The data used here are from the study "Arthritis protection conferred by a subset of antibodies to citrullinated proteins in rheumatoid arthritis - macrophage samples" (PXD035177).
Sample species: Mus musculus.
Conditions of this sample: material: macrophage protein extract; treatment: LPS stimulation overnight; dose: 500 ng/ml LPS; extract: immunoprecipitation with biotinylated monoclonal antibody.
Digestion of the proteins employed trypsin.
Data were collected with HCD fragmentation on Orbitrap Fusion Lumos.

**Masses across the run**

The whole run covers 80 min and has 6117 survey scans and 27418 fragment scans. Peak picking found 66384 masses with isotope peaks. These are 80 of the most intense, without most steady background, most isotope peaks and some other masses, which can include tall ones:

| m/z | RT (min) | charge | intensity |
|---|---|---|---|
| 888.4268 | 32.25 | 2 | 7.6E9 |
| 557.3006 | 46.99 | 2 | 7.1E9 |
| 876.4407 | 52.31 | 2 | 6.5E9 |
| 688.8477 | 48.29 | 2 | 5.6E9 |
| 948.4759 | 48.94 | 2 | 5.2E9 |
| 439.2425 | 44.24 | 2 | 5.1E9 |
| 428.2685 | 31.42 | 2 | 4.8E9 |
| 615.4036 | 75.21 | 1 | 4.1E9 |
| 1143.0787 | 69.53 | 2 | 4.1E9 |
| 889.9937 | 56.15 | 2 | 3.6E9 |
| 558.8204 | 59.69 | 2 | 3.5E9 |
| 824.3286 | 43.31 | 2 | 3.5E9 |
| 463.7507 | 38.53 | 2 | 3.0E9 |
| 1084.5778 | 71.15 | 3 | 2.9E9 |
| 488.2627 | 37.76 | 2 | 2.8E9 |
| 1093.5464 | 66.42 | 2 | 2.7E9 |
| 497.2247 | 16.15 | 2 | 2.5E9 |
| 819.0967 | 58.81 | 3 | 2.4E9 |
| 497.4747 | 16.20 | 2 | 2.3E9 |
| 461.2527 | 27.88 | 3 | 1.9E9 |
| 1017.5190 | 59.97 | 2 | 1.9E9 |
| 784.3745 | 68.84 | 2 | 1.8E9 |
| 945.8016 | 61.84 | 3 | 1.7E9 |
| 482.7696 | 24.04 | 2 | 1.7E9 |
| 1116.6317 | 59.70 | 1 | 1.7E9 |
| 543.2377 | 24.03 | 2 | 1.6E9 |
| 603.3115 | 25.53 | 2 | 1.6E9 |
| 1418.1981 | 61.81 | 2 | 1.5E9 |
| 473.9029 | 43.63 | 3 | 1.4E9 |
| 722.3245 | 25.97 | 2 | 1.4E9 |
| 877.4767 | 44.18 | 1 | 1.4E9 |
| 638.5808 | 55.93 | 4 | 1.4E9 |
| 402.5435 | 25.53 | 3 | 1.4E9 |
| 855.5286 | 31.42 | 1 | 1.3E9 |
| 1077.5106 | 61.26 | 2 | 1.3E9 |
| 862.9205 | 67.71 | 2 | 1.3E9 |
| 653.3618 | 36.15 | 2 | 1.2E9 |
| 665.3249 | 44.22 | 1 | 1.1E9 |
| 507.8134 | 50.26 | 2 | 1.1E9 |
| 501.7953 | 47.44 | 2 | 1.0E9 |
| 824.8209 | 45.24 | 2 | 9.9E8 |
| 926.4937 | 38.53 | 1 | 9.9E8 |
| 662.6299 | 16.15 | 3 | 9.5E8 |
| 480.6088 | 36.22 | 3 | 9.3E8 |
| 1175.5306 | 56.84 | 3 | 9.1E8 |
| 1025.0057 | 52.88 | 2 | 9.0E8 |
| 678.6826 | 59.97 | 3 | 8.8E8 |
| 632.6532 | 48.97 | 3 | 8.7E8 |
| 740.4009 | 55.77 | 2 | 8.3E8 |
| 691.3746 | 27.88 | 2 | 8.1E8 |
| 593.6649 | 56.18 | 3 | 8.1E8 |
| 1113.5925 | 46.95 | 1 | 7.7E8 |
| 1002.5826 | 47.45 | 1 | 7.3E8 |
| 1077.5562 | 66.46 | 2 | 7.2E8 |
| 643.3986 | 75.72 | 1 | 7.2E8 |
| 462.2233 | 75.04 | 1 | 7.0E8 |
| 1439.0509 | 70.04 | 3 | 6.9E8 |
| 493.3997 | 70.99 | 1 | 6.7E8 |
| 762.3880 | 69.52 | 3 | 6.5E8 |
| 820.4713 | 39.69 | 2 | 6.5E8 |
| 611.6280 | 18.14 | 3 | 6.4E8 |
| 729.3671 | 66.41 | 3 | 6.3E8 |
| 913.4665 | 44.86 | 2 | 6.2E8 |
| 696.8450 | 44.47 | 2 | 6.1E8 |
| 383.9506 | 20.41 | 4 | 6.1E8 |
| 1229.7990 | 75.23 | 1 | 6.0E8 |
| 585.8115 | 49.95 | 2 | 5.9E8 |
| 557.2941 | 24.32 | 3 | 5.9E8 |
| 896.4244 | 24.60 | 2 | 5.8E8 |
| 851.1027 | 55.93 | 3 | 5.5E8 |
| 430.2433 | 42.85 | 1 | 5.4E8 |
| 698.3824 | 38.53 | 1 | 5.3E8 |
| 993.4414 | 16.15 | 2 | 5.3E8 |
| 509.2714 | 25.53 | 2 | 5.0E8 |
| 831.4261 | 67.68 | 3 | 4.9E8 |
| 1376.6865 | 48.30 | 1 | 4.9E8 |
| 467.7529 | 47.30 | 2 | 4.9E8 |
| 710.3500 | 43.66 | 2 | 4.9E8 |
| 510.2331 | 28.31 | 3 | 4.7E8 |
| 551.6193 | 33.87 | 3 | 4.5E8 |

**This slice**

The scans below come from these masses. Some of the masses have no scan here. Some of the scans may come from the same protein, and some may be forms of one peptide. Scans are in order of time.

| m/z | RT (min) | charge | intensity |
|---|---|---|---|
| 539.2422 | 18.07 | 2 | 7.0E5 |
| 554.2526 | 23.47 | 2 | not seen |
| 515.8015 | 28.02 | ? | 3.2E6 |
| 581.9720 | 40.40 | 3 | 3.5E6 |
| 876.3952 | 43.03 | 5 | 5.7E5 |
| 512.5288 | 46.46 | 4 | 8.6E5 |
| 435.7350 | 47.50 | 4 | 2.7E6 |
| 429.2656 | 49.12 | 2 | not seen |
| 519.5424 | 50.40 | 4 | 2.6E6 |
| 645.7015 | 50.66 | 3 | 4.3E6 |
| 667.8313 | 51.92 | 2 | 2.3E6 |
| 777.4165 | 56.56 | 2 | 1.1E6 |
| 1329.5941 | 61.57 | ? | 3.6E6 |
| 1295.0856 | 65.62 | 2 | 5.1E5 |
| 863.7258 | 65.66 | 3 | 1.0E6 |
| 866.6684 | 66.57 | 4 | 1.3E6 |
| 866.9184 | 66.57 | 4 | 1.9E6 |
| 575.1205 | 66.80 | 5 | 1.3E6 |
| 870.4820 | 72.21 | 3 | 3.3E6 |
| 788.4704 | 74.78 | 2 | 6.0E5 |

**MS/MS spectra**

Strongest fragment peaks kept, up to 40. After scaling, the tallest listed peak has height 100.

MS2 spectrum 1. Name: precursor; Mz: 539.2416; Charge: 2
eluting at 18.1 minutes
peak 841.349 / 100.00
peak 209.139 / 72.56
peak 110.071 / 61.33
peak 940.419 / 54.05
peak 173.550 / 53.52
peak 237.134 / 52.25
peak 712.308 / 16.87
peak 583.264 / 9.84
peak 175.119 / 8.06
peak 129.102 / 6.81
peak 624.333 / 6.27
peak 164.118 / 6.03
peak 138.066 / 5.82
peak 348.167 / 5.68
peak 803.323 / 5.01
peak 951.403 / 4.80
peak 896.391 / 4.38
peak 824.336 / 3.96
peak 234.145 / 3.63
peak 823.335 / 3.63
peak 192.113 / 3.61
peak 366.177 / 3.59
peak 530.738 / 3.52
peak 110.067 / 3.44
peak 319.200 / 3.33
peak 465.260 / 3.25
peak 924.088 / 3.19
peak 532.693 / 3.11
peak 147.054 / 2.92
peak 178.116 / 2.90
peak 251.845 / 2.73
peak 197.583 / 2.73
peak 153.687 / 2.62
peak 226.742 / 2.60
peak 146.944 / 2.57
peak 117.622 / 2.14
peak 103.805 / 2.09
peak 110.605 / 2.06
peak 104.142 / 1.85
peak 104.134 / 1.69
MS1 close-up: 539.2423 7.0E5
Leading candidate: HVEEFC[Carbamidomethyl]TR
Match confidence: 99%
Next best: none found
Assignments: 110.071 -> Imm-H, 175.119 -> y1, 209.139 -> a2, 237.134 -> b2, 348.167 -> b3-H2O, 366.177 -> b3, 583.264 -> y4, 712.308 -> y5, 823.335 -> y6-H2O, 841.349 -> y6, 940.419 -> y7

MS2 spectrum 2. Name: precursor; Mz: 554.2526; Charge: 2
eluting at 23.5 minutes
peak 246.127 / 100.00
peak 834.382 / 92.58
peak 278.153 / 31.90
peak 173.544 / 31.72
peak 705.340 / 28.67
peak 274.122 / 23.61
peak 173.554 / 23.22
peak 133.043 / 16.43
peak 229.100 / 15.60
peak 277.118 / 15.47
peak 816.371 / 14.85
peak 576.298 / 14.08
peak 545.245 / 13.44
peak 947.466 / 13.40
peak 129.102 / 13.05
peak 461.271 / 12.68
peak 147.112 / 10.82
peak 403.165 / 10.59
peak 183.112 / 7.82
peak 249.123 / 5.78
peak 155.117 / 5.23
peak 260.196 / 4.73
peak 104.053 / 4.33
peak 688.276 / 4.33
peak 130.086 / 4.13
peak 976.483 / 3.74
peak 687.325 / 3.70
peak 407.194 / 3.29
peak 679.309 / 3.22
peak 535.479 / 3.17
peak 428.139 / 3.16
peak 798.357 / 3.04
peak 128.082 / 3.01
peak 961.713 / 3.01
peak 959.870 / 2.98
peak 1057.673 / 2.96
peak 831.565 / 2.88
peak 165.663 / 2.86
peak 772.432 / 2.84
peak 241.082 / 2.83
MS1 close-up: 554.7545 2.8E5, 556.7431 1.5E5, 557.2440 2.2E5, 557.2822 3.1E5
Leading candidate: C[Carbamidomethyl]LEEDSNLK
Match confidence: 99%
Next best: none found
Assignments: 129.102 -> y1-H2O, 130.086 -> y1-NH3, 133.043 -> a1, 147.112 -> y1, 246.127 -> a2, 260.196 -> y2, 274.122 -> b2, 403.165 -> b3, 461.271 -> y4, 545.245 -> precursor-H2O++, 576.298 -> y5, 687.325 -> y6-H2O, 705.340 -> y6, 816.371 -> y7-H2O, 834.382 -> y7, 947.466 -> y8

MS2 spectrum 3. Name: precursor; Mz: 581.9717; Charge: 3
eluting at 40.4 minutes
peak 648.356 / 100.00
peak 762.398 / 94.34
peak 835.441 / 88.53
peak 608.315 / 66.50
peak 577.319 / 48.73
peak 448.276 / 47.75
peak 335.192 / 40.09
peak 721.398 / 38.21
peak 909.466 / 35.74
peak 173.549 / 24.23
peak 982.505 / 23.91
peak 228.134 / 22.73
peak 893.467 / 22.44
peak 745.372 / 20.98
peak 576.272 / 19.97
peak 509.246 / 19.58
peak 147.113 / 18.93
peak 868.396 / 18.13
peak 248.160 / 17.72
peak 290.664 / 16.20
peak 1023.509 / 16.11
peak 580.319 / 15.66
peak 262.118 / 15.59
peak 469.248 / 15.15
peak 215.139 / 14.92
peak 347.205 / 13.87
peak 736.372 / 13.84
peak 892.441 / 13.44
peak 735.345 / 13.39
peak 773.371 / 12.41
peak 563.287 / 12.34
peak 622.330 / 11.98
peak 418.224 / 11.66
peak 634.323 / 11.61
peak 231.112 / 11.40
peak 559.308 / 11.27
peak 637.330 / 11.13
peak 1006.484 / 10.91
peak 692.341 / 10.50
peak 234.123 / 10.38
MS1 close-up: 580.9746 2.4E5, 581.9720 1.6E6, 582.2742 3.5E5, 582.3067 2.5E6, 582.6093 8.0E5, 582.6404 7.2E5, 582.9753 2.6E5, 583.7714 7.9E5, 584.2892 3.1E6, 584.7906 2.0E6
Leading candidate: VQSHGVLNFNAELSTK
Match confidence: 99%
Next best: none found
Assignments: 147.113 -> y1, 228.134 -> b2, 234.123 -> int. NF-CO, 248.160 -> y2, 262.118 -> int. NF, 335.192 -> y3, 418.224 -> b8++, 448.276 -> y4, 509.246 -> b5, 559.308 -> y5-H2O, 577.319 -> y5, 580.319 -> a6, 608.315 -> b6, 648.356 -> y6, 721.398 -> b7, 745.372 -> y7-NH3, 762.398 -> y7, 835.441 -> b8, 892.441 -> y8-NH3, 909.466 -> y8, 982.505 -> b9, 1006.484 -> y9-NH3, 1023.509 -> y9

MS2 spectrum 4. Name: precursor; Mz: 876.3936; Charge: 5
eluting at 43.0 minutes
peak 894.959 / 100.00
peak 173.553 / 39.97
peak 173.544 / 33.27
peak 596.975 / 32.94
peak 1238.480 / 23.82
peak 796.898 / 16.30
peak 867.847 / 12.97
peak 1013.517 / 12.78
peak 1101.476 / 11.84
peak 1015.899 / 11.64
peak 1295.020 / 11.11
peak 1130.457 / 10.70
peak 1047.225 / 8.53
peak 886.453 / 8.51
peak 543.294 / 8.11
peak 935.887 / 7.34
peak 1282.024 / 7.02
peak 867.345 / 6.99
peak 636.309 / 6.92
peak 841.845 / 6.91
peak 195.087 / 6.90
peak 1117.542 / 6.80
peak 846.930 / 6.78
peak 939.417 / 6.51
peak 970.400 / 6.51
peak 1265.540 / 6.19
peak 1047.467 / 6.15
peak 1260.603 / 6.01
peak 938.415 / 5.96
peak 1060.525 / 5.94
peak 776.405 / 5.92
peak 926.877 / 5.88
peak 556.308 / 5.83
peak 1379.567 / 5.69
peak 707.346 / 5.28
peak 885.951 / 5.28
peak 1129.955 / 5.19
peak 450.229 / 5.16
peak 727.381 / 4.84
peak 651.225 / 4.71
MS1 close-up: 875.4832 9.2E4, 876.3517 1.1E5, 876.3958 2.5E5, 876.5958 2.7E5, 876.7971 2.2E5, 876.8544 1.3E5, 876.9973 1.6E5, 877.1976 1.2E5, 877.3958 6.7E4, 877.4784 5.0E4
Leading candidate: GHPC[Carbamidomethyl]SVGEC[Carbamidomethyl]GRPMQESTC[Carbamidomethyl]LDC[Carbamidomethyl]GLPVGGLNHTPHEGFSAIR isolated at M+1
Match confidence: 90%
Next best: none found
Assignments: 195.087 -> b2, 596.975 -> y17+++, 796.898 -> y15++, 841.845 -> b15++, 885.951 -> y17-H2O++, 886.453 -> y17-NH3++, 894.959 -> y17++, 926.877 -> b17-H2O++, 935.887 -> b17++, 1013.517 -> y9, 1015.899 -> b18++, 1117.542 -> y21++, 1129.955 -> b20++, 1130.457 -> b20++ M+1, 1238.480 -> b22++, 1295.020 -> b23++

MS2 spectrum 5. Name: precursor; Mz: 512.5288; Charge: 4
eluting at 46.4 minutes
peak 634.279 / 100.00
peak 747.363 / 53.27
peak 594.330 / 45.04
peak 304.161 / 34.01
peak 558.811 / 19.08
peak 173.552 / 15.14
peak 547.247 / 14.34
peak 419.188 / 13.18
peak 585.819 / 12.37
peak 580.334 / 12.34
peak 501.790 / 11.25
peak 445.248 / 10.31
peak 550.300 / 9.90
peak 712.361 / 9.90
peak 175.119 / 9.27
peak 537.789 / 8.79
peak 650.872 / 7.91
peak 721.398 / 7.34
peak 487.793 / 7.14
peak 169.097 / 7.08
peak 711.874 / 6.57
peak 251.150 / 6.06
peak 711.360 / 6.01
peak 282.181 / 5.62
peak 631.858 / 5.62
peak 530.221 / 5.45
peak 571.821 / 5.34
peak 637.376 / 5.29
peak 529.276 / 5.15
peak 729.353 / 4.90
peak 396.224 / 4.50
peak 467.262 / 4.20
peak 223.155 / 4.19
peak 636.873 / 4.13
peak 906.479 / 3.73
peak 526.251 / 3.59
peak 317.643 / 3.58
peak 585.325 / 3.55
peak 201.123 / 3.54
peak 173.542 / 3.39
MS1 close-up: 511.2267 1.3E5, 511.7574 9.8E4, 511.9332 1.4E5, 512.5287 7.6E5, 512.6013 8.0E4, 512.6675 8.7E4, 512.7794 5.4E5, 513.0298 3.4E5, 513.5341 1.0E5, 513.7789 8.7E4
Leading candidate: HLDKNLPAINALISQDER
Match confidence: 99%
Next best: none found
Assignments: 169.097 -> int. PA, 175.119 -> y1, 201.123 -> int. IS, 223.155 -> a2, 251.150 -> b2, 282.181 -> int. LPA, 304.161 -> y2, 317.643 -> y5++, 396.224 -> int. NLPA, 419.188 -> y3, 445.248 -> b8++, 467.262 -> int. PAINA, 501.790 -> b9++, 530.221 -> y4-NH3, 547.247 -> y4, 550.300 -> b10-NH3++, 558.811 -> b10++, 585.325 -> b11-H2O++, 585.819 -> b11-NH3++, 594.330 -> b11++, 634.279 -> y5, 650.872 -> b12++, 721.398 -> b6, 729.353 -> y6-H2O, 747.363 -> y6

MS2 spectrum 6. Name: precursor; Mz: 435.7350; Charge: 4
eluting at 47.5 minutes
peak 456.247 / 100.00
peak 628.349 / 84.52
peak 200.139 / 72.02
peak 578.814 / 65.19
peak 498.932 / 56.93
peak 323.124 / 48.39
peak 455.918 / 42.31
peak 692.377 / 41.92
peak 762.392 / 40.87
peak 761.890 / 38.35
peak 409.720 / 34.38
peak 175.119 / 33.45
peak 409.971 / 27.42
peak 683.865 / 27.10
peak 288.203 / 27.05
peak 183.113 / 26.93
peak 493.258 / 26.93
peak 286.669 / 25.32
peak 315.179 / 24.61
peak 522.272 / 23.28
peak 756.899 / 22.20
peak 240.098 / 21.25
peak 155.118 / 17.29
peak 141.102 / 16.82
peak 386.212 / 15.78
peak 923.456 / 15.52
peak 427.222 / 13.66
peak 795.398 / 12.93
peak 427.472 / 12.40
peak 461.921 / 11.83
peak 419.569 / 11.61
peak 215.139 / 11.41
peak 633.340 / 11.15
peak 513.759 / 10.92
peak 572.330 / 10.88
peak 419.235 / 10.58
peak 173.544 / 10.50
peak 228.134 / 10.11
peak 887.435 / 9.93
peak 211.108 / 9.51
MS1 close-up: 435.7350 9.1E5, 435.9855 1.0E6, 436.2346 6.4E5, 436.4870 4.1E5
Leading candidate: NLEQVLREEGHFLR
Match confidence: 99%
Next best: none found
Assignments: 175.119 -> y1, 200.139 -> a2, 211.108 -> b2-NH3, 228.134 -> b2, 286.669 -> y4++, 288.203 -> y2, 315.179 -> y5++, 386.212 -> y9+++, 419.235 -> y10+++, 419.569 -> y10+++ M+1, 461.921 -> y11+++, 513.759 -> y8-NH3++, 522.272 -> y8++, 572.330 -> y4, 578.814 -> y9++, 628.349 -> y10++, 683.865 -> y11-NH3++, 692.377 -> y11++, 756.899 -> y12++, 887.435 -> y7

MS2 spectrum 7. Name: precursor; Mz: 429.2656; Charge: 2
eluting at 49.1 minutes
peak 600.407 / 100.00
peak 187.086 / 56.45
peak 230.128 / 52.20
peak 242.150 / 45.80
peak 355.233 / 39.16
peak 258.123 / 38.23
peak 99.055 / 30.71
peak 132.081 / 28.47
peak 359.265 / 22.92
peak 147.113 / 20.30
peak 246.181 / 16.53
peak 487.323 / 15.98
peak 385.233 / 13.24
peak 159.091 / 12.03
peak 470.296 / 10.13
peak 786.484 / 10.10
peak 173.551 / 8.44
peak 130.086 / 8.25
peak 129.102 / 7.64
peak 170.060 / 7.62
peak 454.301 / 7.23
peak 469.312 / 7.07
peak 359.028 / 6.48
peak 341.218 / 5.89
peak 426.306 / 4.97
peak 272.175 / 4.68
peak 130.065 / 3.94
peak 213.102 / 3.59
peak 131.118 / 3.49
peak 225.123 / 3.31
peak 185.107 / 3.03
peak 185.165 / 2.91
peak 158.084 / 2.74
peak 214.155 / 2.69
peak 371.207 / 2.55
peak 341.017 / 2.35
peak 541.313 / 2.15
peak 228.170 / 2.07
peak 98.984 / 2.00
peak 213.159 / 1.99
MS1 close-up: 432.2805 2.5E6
Leading candidate: AWLQLVK
Match confidence: 99%
Next best: none found
Assignments: 129.102 -> y1-H2O, 130.086 -> y1-NH3, 147.113 -> y1, 159.091 -> Imm-W, 185.165 -> int. LV-CO, 213.159 -> int. LV, 214.155 -> int. LQ-CO, 228.170 -> y2-H2O, 230.128 -> a2, 242.150 -> int. LQ, 246.181 -> y2, 258.123 -> b2, 341.218 -> int. QLV, 355.233 -> int. LQL, 359.265 -> y3, 371.207 -> b3, 385.233 -> y6-NH3++, 454.301 -> int. LQLV, 469.312 -> y4-H2O, 470.296 -> y4-NH3, 487.323 -> y4, 541.313 -> int. WLQL, 600.407 -> y5, 786.484 -> y6

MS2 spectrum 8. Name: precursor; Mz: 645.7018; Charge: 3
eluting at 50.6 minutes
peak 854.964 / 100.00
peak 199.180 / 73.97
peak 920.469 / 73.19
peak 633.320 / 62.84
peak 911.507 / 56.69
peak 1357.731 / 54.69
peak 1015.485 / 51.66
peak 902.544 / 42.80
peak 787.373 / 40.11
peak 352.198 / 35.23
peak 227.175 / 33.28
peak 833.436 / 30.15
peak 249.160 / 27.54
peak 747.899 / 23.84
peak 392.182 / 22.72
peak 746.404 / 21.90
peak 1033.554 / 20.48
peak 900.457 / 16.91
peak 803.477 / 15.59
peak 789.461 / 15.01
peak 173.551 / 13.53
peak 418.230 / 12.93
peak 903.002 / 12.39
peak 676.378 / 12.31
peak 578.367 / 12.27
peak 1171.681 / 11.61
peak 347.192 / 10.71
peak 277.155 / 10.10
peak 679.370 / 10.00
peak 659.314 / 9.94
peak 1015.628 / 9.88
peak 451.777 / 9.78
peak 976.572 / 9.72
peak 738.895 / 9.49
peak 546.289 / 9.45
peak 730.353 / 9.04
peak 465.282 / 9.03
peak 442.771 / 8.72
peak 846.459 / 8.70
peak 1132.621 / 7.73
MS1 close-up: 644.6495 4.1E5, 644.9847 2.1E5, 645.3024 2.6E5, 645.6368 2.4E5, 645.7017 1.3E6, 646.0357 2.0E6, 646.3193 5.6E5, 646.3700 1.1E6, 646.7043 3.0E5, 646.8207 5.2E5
Leading candidate: ILTIHPQVLSSLSQAAEK
Match confidence: 99%
Next best: none found
Assignments: 199.180 -> a2, 227.175 -> b2, 347.192 -> y3, 352.198 -> int. TIH, 418.230 -> y4, 442.771 -> b8-H2O++, 451.777 -> b8++, 465.282 -> int. LTIH, 546.289 -> y5, 578.367 -> b5, 633.320 -> y6, 679.370 -> y13++, 738.895 -> y14-H2O++, 746.404 -> y7, 747.899 -> y14++, 803.477 -> b7, 833.436 -> y8, 846.459 -> y16-NH3++, 854.964 -> y16++, 902.544 -> b8, 903.002 -> y17-NH3++, 911.507 -> y17++, 920.469 -> y9, 1015.628 -> b9, 1033.554 -> y10, 1132.621 -> y11, 1171.681 -> b11-H2O, 1357.731 -> y13

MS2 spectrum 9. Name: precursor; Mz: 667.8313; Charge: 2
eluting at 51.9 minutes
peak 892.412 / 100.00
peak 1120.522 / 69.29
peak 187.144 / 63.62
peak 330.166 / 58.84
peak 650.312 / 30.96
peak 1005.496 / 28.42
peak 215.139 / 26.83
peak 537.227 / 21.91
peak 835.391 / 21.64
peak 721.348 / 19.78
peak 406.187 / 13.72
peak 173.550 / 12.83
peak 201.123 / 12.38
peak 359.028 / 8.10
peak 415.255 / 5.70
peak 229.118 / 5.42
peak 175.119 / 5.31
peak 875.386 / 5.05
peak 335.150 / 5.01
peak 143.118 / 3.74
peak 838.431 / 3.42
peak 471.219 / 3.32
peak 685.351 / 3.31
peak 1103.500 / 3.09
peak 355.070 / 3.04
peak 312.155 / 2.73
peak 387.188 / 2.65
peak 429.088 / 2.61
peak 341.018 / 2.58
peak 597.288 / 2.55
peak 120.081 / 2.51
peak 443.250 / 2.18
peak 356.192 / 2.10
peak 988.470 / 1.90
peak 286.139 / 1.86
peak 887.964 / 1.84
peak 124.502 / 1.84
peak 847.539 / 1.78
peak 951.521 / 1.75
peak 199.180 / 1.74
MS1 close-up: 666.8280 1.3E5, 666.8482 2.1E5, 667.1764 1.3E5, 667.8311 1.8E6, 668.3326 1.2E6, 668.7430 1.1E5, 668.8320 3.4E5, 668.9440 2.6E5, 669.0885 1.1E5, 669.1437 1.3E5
Leading candidate: TLDIGNALMAC[Carbamidomethyl]R
Match confidence: 99%
Next best: none found
Assignments: 175.119 -> y1, 187.144 -> a2, 201.123 -> int. LD-CO, 215.139 -> b2, 229.118 -> int. LD, 286.139 -> int. DIG, 312.155 -> b3-H2O, 330.166 -> b3, 335.150 -> y2, 356.192 -> int. IGNA, 406.187 -> y3, 415.255 -> a4, 443.250 -> b4, 537.227 -> y4, 597.288 -> b6-NH3, 650.312 -> y5, 685.351 -> b7, 721.348 -> y6, 835.391 -> y7, 875.386 -> y8-NH3, 892.412 -> y8, 988.470 -> y9-NH3, 1005.496 -> y9, 1103.500 -> y10-NH3, 1120.522 -> y10

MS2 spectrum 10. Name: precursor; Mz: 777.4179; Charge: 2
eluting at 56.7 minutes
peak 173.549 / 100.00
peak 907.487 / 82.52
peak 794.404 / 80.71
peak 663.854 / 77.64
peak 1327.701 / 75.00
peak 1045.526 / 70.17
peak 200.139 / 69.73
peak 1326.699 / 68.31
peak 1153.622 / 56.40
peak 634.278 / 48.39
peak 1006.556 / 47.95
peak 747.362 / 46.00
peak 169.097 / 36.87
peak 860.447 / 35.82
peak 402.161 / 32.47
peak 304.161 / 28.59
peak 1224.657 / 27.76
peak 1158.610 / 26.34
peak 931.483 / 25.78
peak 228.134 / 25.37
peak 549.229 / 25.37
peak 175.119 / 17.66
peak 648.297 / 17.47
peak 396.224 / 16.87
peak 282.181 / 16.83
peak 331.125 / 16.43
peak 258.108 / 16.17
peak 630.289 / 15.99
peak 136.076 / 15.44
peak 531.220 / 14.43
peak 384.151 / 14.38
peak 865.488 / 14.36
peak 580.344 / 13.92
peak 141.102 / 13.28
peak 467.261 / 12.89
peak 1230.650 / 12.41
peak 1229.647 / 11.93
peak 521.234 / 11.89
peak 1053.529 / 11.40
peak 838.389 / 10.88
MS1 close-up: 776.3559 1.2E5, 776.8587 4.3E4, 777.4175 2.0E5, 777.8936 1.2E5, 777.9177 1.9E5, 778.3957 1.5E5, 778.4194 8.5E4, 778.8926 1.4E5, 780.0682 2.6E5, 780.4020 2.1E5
Relative to scan 5, the neutral mass is about 493.26 Da lighter. Recurring here: scan 5's y1, y2, y5 and y6. Shifted by that mass: that scan's b6 to 228.134 (b2 here).
Leading candidate: NLPAINALISQDER
Match confidence: 99%
Next best: none found
Assignments: 141.102 -> int. PA-CO, 169.097 -> int. PA, 175.119 -> y1, 200.139 -> a2, 228.134 -> b2, 282.181 -> int. LPA, 304.161 -> y2, 331.125 -> int. SQD, 396.224 -> b4, 402.161 -> y3-NH3, 467.261 -> int. PAINA, 580.344 -> int. PAINAL, 634.278 -> y5, 663.854 -> y12++, 747.362 -> y6, 860.447 -> y7, 931.483 -> y8, 1045.526 -> y9, 1158.610 -> y10, 1229.647 -> y11, 1230.650 -> y11 M+1, 1326.699 -> y12, 1327.701 -> y12 M+1

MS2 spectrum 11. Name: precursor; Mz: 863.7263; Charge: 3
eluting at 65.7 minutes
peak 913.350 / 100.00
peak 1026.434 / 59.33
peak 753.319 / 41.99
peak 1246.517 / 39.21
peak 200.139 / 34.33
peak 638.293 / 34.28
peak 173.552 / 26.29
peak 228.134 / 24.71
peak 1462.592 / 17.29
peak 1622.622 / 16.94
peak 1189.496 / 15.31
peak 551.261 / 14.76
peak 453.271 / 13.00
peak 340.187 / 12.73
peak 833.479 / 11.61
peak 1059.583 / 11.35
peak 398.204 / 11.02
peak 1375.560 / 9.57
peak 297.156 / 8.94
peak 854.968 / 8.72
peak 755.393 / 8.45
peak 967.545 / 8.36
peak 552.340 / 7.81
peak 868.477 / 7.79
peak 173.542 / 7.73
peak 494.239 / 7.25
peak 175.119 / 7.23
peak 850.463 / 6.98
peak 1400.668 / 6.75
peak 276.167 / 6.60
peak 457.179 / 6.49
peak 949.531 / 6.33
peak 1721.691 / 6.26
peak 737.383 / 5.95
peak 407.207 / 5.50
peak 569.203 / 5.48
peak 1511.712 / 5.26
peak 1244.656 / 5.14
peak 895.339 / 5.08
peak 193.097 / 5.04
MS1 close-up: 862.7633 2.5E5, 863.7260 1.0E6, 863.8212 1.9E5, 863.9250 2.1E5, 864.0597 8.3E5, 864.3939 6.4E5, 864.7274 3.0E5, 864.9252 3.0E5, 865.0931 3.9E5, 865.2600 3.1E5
Leading candidate: NLSTPLELVC[Carbamidomethyl]SEGYLC[Carbamidomethyl]DSGSMTR
Match confidence: 99%
Next best: none found
Assignments: 175.119 -> y1, 200.139 -> a2, 228.134 -> b2, 276.167 -> y2, 297.156 -> b3-H2O, 340.187 -> int. PLE, 398.204 -> b4-H2O, 407.207 -> y3, 453.271 -> int. PLEL, 457.179 -> y8++, 494.239 -> y4, 551.261 -> y5, 552.340 -> int. PLELV, 638.293 -> y6, 737.383 -> b7-H2O, 753.319 -> y7, 755.393 -> b7, 850.463 -> b8-H2O, 868.477 -> b8, 895.339 -> y8-H2O, 913.350 -> y8, 949.531 -> b9-H2O, 967.545 -> b9, 1026.434 -> y9, 1189.496 -> y10, 1246.517 -> y11, 1375.560 -> y12, 1400.668 -> b13, 1462.592 -> y13, 1622.622 -> y14, 1721.691 -> y15

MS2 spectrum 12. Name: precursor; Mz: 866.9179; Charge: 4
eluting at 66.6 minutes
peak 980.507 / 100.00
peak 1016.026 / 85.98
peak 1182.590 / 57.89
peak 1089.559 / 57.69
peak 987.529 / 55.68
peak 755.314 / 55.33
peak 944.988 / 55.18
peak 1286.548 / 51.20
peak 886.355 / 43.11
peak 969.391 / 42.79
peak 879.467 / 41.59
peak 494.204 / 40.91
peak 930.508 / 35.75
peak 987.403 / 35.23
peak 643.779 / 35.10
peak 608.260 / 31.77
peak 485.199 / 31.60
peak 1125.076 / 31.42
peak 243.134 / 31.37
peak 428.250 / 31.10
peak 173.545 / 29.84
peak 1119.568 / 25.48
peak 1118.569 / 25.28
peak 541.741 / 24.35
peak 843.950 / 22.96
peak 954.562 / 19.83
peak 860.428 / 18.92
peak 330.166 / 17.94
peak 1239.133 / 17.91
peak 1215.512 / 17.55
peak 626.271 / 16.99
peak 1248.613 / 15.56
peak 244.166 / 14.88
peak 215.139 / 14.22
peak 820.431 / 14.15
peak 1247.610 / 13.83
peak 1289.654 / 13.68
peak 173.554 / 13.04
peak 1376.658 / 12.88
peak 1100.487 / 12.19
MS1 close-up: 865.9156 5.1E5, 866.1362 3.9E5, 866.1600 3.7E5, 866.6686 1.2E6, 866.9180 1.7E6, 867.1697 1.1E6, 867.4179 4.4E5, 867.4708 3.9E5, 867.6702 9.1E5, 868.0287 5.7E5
Leading candidate: HSLAGC[Carbamidomethyl]EMTLDAFAAMAC[Carbamidomethyl]AEMLKGDLLKPSPK isolated at M+1
Match confidence: 98%
Next best: none found
Assignments: 215.139 -> int. TL, 244.166 -> y2, 330.166 -> int. TLD, 428.250 -> y4, 485.199 -> b9-H2O++, 494.204 -> b9++, 541.741 -> b10-H2O++, 608.260 -> b11++, 626.271 -> b6, 643.779 -> b12++, 755.314 -> b7, 843.950 -> y15++, 879.467 -> y16++, 886.355 -> b8, 944.988 -> y17++, 954.562 -> y9, 980.507 -> y18++, 987.403 -> b9, 1016.026 -> y19++, 1089.559 -> y20++, 1100.487 -> b10, 1125.076 -> y21++, 1182.590 -> y22++, 1215.512 -> b11, 1239.133 -> y23++, 1286.548 -> b12, 1289.654 -> y24++

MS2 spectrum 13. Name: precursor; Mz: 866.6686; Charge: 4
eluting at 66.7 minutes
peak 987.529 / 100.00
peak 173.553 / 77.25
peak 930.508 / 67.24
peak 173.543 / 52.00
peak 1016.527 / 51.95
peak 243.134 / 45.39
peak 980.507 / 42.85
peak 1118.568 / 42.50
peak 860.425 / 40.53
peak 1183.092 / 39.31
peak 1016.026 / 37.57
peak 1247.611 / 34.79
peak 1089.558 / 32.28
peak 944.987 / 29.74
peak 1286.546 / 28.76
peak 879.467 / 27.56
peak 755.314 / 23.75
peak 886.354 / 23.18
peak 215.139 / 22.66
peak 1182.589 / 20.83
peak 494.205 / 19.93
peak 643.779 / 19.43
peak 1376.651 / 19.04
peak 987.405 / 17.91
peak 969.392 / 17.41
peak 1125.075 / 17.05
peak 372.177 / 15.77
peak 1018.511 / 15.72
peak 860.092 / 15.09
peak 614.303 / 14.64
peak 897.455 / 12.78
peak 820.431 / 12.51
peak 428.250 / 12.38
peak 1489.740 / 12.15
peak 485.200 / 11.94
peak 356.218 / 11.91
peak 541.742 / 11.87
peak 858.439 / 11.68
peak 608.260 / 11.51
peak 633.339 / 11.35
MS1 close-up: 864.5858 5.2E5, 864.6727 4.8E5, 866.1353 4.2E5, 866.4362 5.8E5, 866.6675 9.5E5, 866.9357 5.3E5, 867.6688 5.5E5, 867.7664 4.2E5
Leading candidate: HSLAGC[Carbamidomethyl]EMTLDAFAAMAC[Carbamidomethyl]AEMLKGDLLKPSPK
Match confidence: 90%
Next best: none found
Assignments: 428.250 -> y4, 485.200 -> b9-H2O++, 494.205 -> b9++, 541.742 -> b10-H2O++, 608.260 -> b11++, 643.779 -> b12++, 755.314 -> b7, 879.467 -> y16++, 886.354 -> b8, 944.987 -> y17++, 980.507 -> y18++, 987.405 -> b9, 1016.026 -> y19++, 1016.527 -> y19++ M+1, 1089.558 -> y20++, 1125.075 -> y21++, 1182.589 -> y22++, 1183.092 -> y22++ M+1, 1286.546 -> b12

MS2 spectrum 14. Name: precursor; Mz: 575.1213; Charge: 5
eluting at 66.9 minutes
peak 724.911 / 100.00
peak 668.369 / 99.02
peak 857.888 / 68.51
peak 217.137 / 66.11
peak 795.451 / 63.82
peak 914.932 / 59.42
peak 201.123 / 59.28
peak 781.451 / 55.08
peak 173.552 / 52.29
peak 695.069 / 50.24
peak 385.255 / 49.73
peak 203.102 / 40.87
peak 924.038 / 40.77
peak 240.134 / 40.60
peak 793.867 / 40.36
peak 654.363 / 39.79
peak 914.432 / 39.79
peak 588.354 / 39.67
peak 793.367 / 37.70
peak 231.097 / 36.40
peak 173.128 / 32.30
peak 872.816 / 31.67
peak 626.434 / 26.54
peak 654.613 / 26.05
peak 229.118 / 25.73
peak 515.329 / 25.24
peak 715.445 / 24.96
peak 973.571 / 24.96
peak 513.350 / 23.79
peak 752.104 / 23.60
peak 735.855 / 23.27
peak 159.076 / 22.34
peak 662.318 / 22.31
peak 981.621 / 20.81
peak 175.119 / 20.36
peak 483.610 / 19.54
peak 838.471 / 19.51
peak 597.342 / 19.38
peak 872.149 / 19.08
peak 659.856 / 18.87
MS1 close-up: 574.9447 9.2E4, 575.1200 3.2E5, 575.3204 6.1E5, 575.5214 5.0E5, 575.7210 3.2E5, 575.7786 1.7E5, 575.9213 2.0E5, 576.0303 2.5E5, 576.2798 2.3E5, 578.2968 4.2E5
Leading candidate: GTVTEMAVHVATILLC[Carbamidomethyl]GHNQILKPLR
Match confidence: 99%
Next best: none found
Assignments: 159.076 -> b2, 173.128 -> int. TV-CO, 175.119 -> y1, 201.123 -> int. TV, 203.102 -> int. TE-CO, 231.097 -> int. TE, 240.134 -> b3-H2O, 385.255 -> y3, 483.610 -> y12+++, 513.350 -> y4, 588.354 -> y10++, 626.434 -> y5, 659.856 -> y11-NH3++, 668.369 -> y11++, 695.069 -> y18+++, 724.911 -> y12++, 781.451 -> y13++, 795.451 -> y21+++, 838.471 -> y22+++, 872.149 -> y23+++, 924.038 -> y16++, 973.571 -> y17++, 981.621 -> y8

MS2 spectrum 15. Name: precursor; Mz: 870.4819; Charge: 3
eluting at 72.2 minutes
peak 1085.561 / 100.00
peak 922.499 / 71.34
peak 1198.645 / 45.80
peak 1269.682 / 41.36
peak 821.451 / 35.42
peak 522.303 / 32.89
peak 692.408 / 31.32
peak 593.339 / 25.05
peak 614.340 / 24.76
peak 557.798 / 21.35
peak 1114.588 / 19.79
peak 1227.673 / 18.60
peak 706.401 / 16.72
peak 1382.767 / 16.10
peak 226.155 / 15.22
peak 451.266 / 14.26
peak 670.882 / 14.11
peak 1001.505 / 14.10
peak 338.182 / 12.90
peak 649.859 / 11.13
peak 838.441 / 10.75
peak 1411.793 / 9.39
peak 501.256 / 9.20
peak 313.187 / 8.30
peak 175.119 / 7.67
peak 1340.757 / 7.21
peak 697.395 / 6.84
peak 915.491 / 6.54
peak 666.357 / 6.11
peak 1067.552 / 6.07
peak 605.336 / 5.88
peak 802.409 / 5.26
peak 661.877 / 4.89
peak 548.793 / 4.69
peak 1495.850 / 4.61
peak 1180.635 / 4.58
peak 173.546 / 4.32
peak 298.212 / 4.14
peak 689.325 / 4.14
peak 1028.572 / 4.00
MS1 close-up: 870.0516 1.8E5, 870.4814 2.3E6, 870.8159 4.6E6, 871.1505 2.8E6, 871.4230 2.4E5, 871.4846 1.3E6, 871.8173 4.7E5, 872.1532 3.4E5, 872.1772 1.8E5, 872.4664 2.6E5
Leading candidate: SPKPQQTAYLLLALYTEVAALYR
Match confidence: 99%
Next best: none found
Assignments: 175.119 -> y1, 226.155 -> int. PK, 298.212 -> int. LLA, 313.187 -> b3, 338.182 -> y2, 451.266 -> y3, 501.256 -> b9++, 522.303 -> y4, 548.793 -> b10-H2O++, 557.798 -> b10++, 593.339 -> y5, 605.336 -> b11-H2O++, 614.340 -> b11++, 661.877 -> b12-H2O++, 666.357 -> b6, 670.882 -> b12++, 689.325 -> int. PQQTAY, 692.408 -> y6, 697.395 -> b13-H2O++, 706.401 -> b13++, 821.451 -> y7, 838.441 -> b8, 922.499 -> y8, 1001.505 -> b9, 1067.552 -> y9-H2O, 1085.561 -> y9, 1114.588 -> b10, 1180.635 -> y10-H2O, 1198.645 -> y10, 1227.673 -> b11, 1269.682 -> y11, 1340.757 -> b12, 1382.767 -> y12, 1411.793 -> b13, 1495.850 -> y13

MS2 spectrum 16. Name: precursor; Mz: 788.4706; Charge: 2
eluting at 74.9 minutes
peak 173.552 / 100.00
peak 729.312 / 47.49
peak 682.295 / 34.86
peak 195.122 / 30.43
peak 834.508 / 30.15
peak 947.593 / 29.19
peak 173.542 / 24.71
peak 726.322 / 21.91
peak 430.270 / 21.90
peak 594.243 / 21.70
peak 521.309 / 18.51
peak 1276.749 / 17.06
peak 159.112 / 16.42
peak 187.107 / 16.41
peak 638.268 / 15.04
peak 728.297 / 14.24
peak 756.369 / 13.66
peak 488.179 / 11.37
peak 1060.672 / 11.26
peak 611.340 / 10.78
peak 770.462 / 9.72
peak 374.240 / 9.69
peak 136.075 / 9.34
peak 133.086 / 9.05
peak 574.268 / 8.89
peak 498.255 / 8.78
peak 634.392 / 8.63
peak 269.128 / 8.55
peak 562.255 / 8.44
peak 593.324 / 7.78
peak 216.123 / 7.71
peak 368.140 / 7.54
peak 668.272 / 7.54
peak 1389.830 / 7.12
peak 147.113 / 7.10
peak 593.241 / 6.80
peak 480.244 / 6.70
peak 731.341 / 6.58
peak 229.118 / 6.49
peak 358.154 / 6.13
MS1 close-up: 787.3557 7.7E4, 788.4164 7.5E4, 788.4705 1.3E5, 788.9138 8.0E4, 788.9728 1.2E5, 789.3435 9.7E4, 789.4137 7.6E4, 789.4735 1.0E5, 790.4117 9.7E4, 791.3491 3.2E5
Leading candidate: SVIDTLLSLLFVQK
Match confidence: 99%
Next best: none found
Assignments: 147.113 -> y1, 159.112 -> a2, 187.107 -> b2, 374.240 -> y3, 498.255 -> b5-H2O, 521.309 -> y4, 611.340 -> b6-H2O, 634.392 -> y5, 834.508 -> y7, 947.593 -> y8, 1060.672 -> y9, 1276.749 -> y11, 1389.830 -> y12

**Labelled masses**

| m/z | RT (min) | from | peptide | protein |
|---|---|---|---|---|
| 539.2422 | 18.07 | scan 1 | HVEEFC[Carbamidomethyl]TR | Rnf213 |
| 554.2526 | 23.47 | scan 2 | C[Carbamidomethyl]LEEDSNLK | Rnf213 |
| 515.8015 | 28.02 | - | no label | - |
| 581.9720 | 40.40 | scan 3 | VQSHGVLNFNAELSTK | Rnf213 |
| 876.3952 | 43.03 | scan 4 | GHPC[Carbamidomethyl]SVGEC[Carbamidomethyl]GRPMQESTC[Carbamidomethyl]LDC[Carbamidomethyl]GLPVGGLNHTPHEGFSAIR isolated at M+1 | Rnf213 |
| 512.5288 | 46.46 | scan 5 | HLDKNLPAINALISQDER | Rnf213 |
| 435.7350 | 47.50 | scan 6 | NLEQVLREEGHFLR | Rnf213 |
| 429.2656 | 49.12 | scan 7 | AWLQLVK | Rnf213 |
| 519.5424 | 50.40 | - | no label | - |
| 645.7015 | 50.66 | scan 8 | ILTIHPQVLSSLSQAAEK | Rnf213 |
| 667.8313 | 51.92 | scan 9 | TLDIGNALMAC[Carbamidomethyl]R | Rnf213 |
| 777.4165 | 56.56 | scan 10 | NLPAINALISQDER | Rnf213 |
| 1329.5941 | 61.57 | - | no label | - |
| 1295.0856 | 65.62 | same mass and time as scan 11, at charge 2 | NLSTPLELVC[Carbamidomethyl]SEGYLC[Carbamidomethyl]DSGSMTR | Rnf213 |
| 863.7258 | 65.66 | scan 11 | NLSTPLELVC[Carbamidomethyl]SEGYLC[Carbamidomethyl]DSGSMTR | Rnf213 |
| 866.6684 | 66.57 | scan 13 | HSLAGC[Carbamidomethyl]EMTLDAFAAMAC[Carbamidomethyl]AEMLKGDLLKPSPK | Rnf213 |
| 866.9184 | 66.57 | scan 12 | HSLAGC[Carbamidomethyl]EMTLDAFAAMAC[Carbamidomethyl]AEMLKGDLLKPSPK isolated at M+1 | Rnf213 |
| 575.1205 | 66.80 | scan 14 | GTVTEMAVHVATILLC[Carbamidomethyl]GHNQILKPLR | Rnf213 |
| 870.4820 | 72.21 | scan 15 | SPKPQQTAYLLLALYTEVAALYR | Rnf213 |
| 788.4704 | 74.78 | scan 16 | SVIDTLLSLLFVQK | Rnf213 |

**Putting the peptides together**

- Scans 1, 2, 3, 4, 5, 6, 7, 8, 9, 10, 11, 12, 13, 14, 15 and 16: 15 peptides of E3 ubiquitin-protein ligase RNF213 (Rnf213, E9Q555). These scans cover residues 3781-3860, 3908-3916, 4037-4050, 4142-4155, 4211-4218, 4296-4330, 4387-4412, 4454-4493, 4599-4614 and 4634-4651 of its 5148 residues.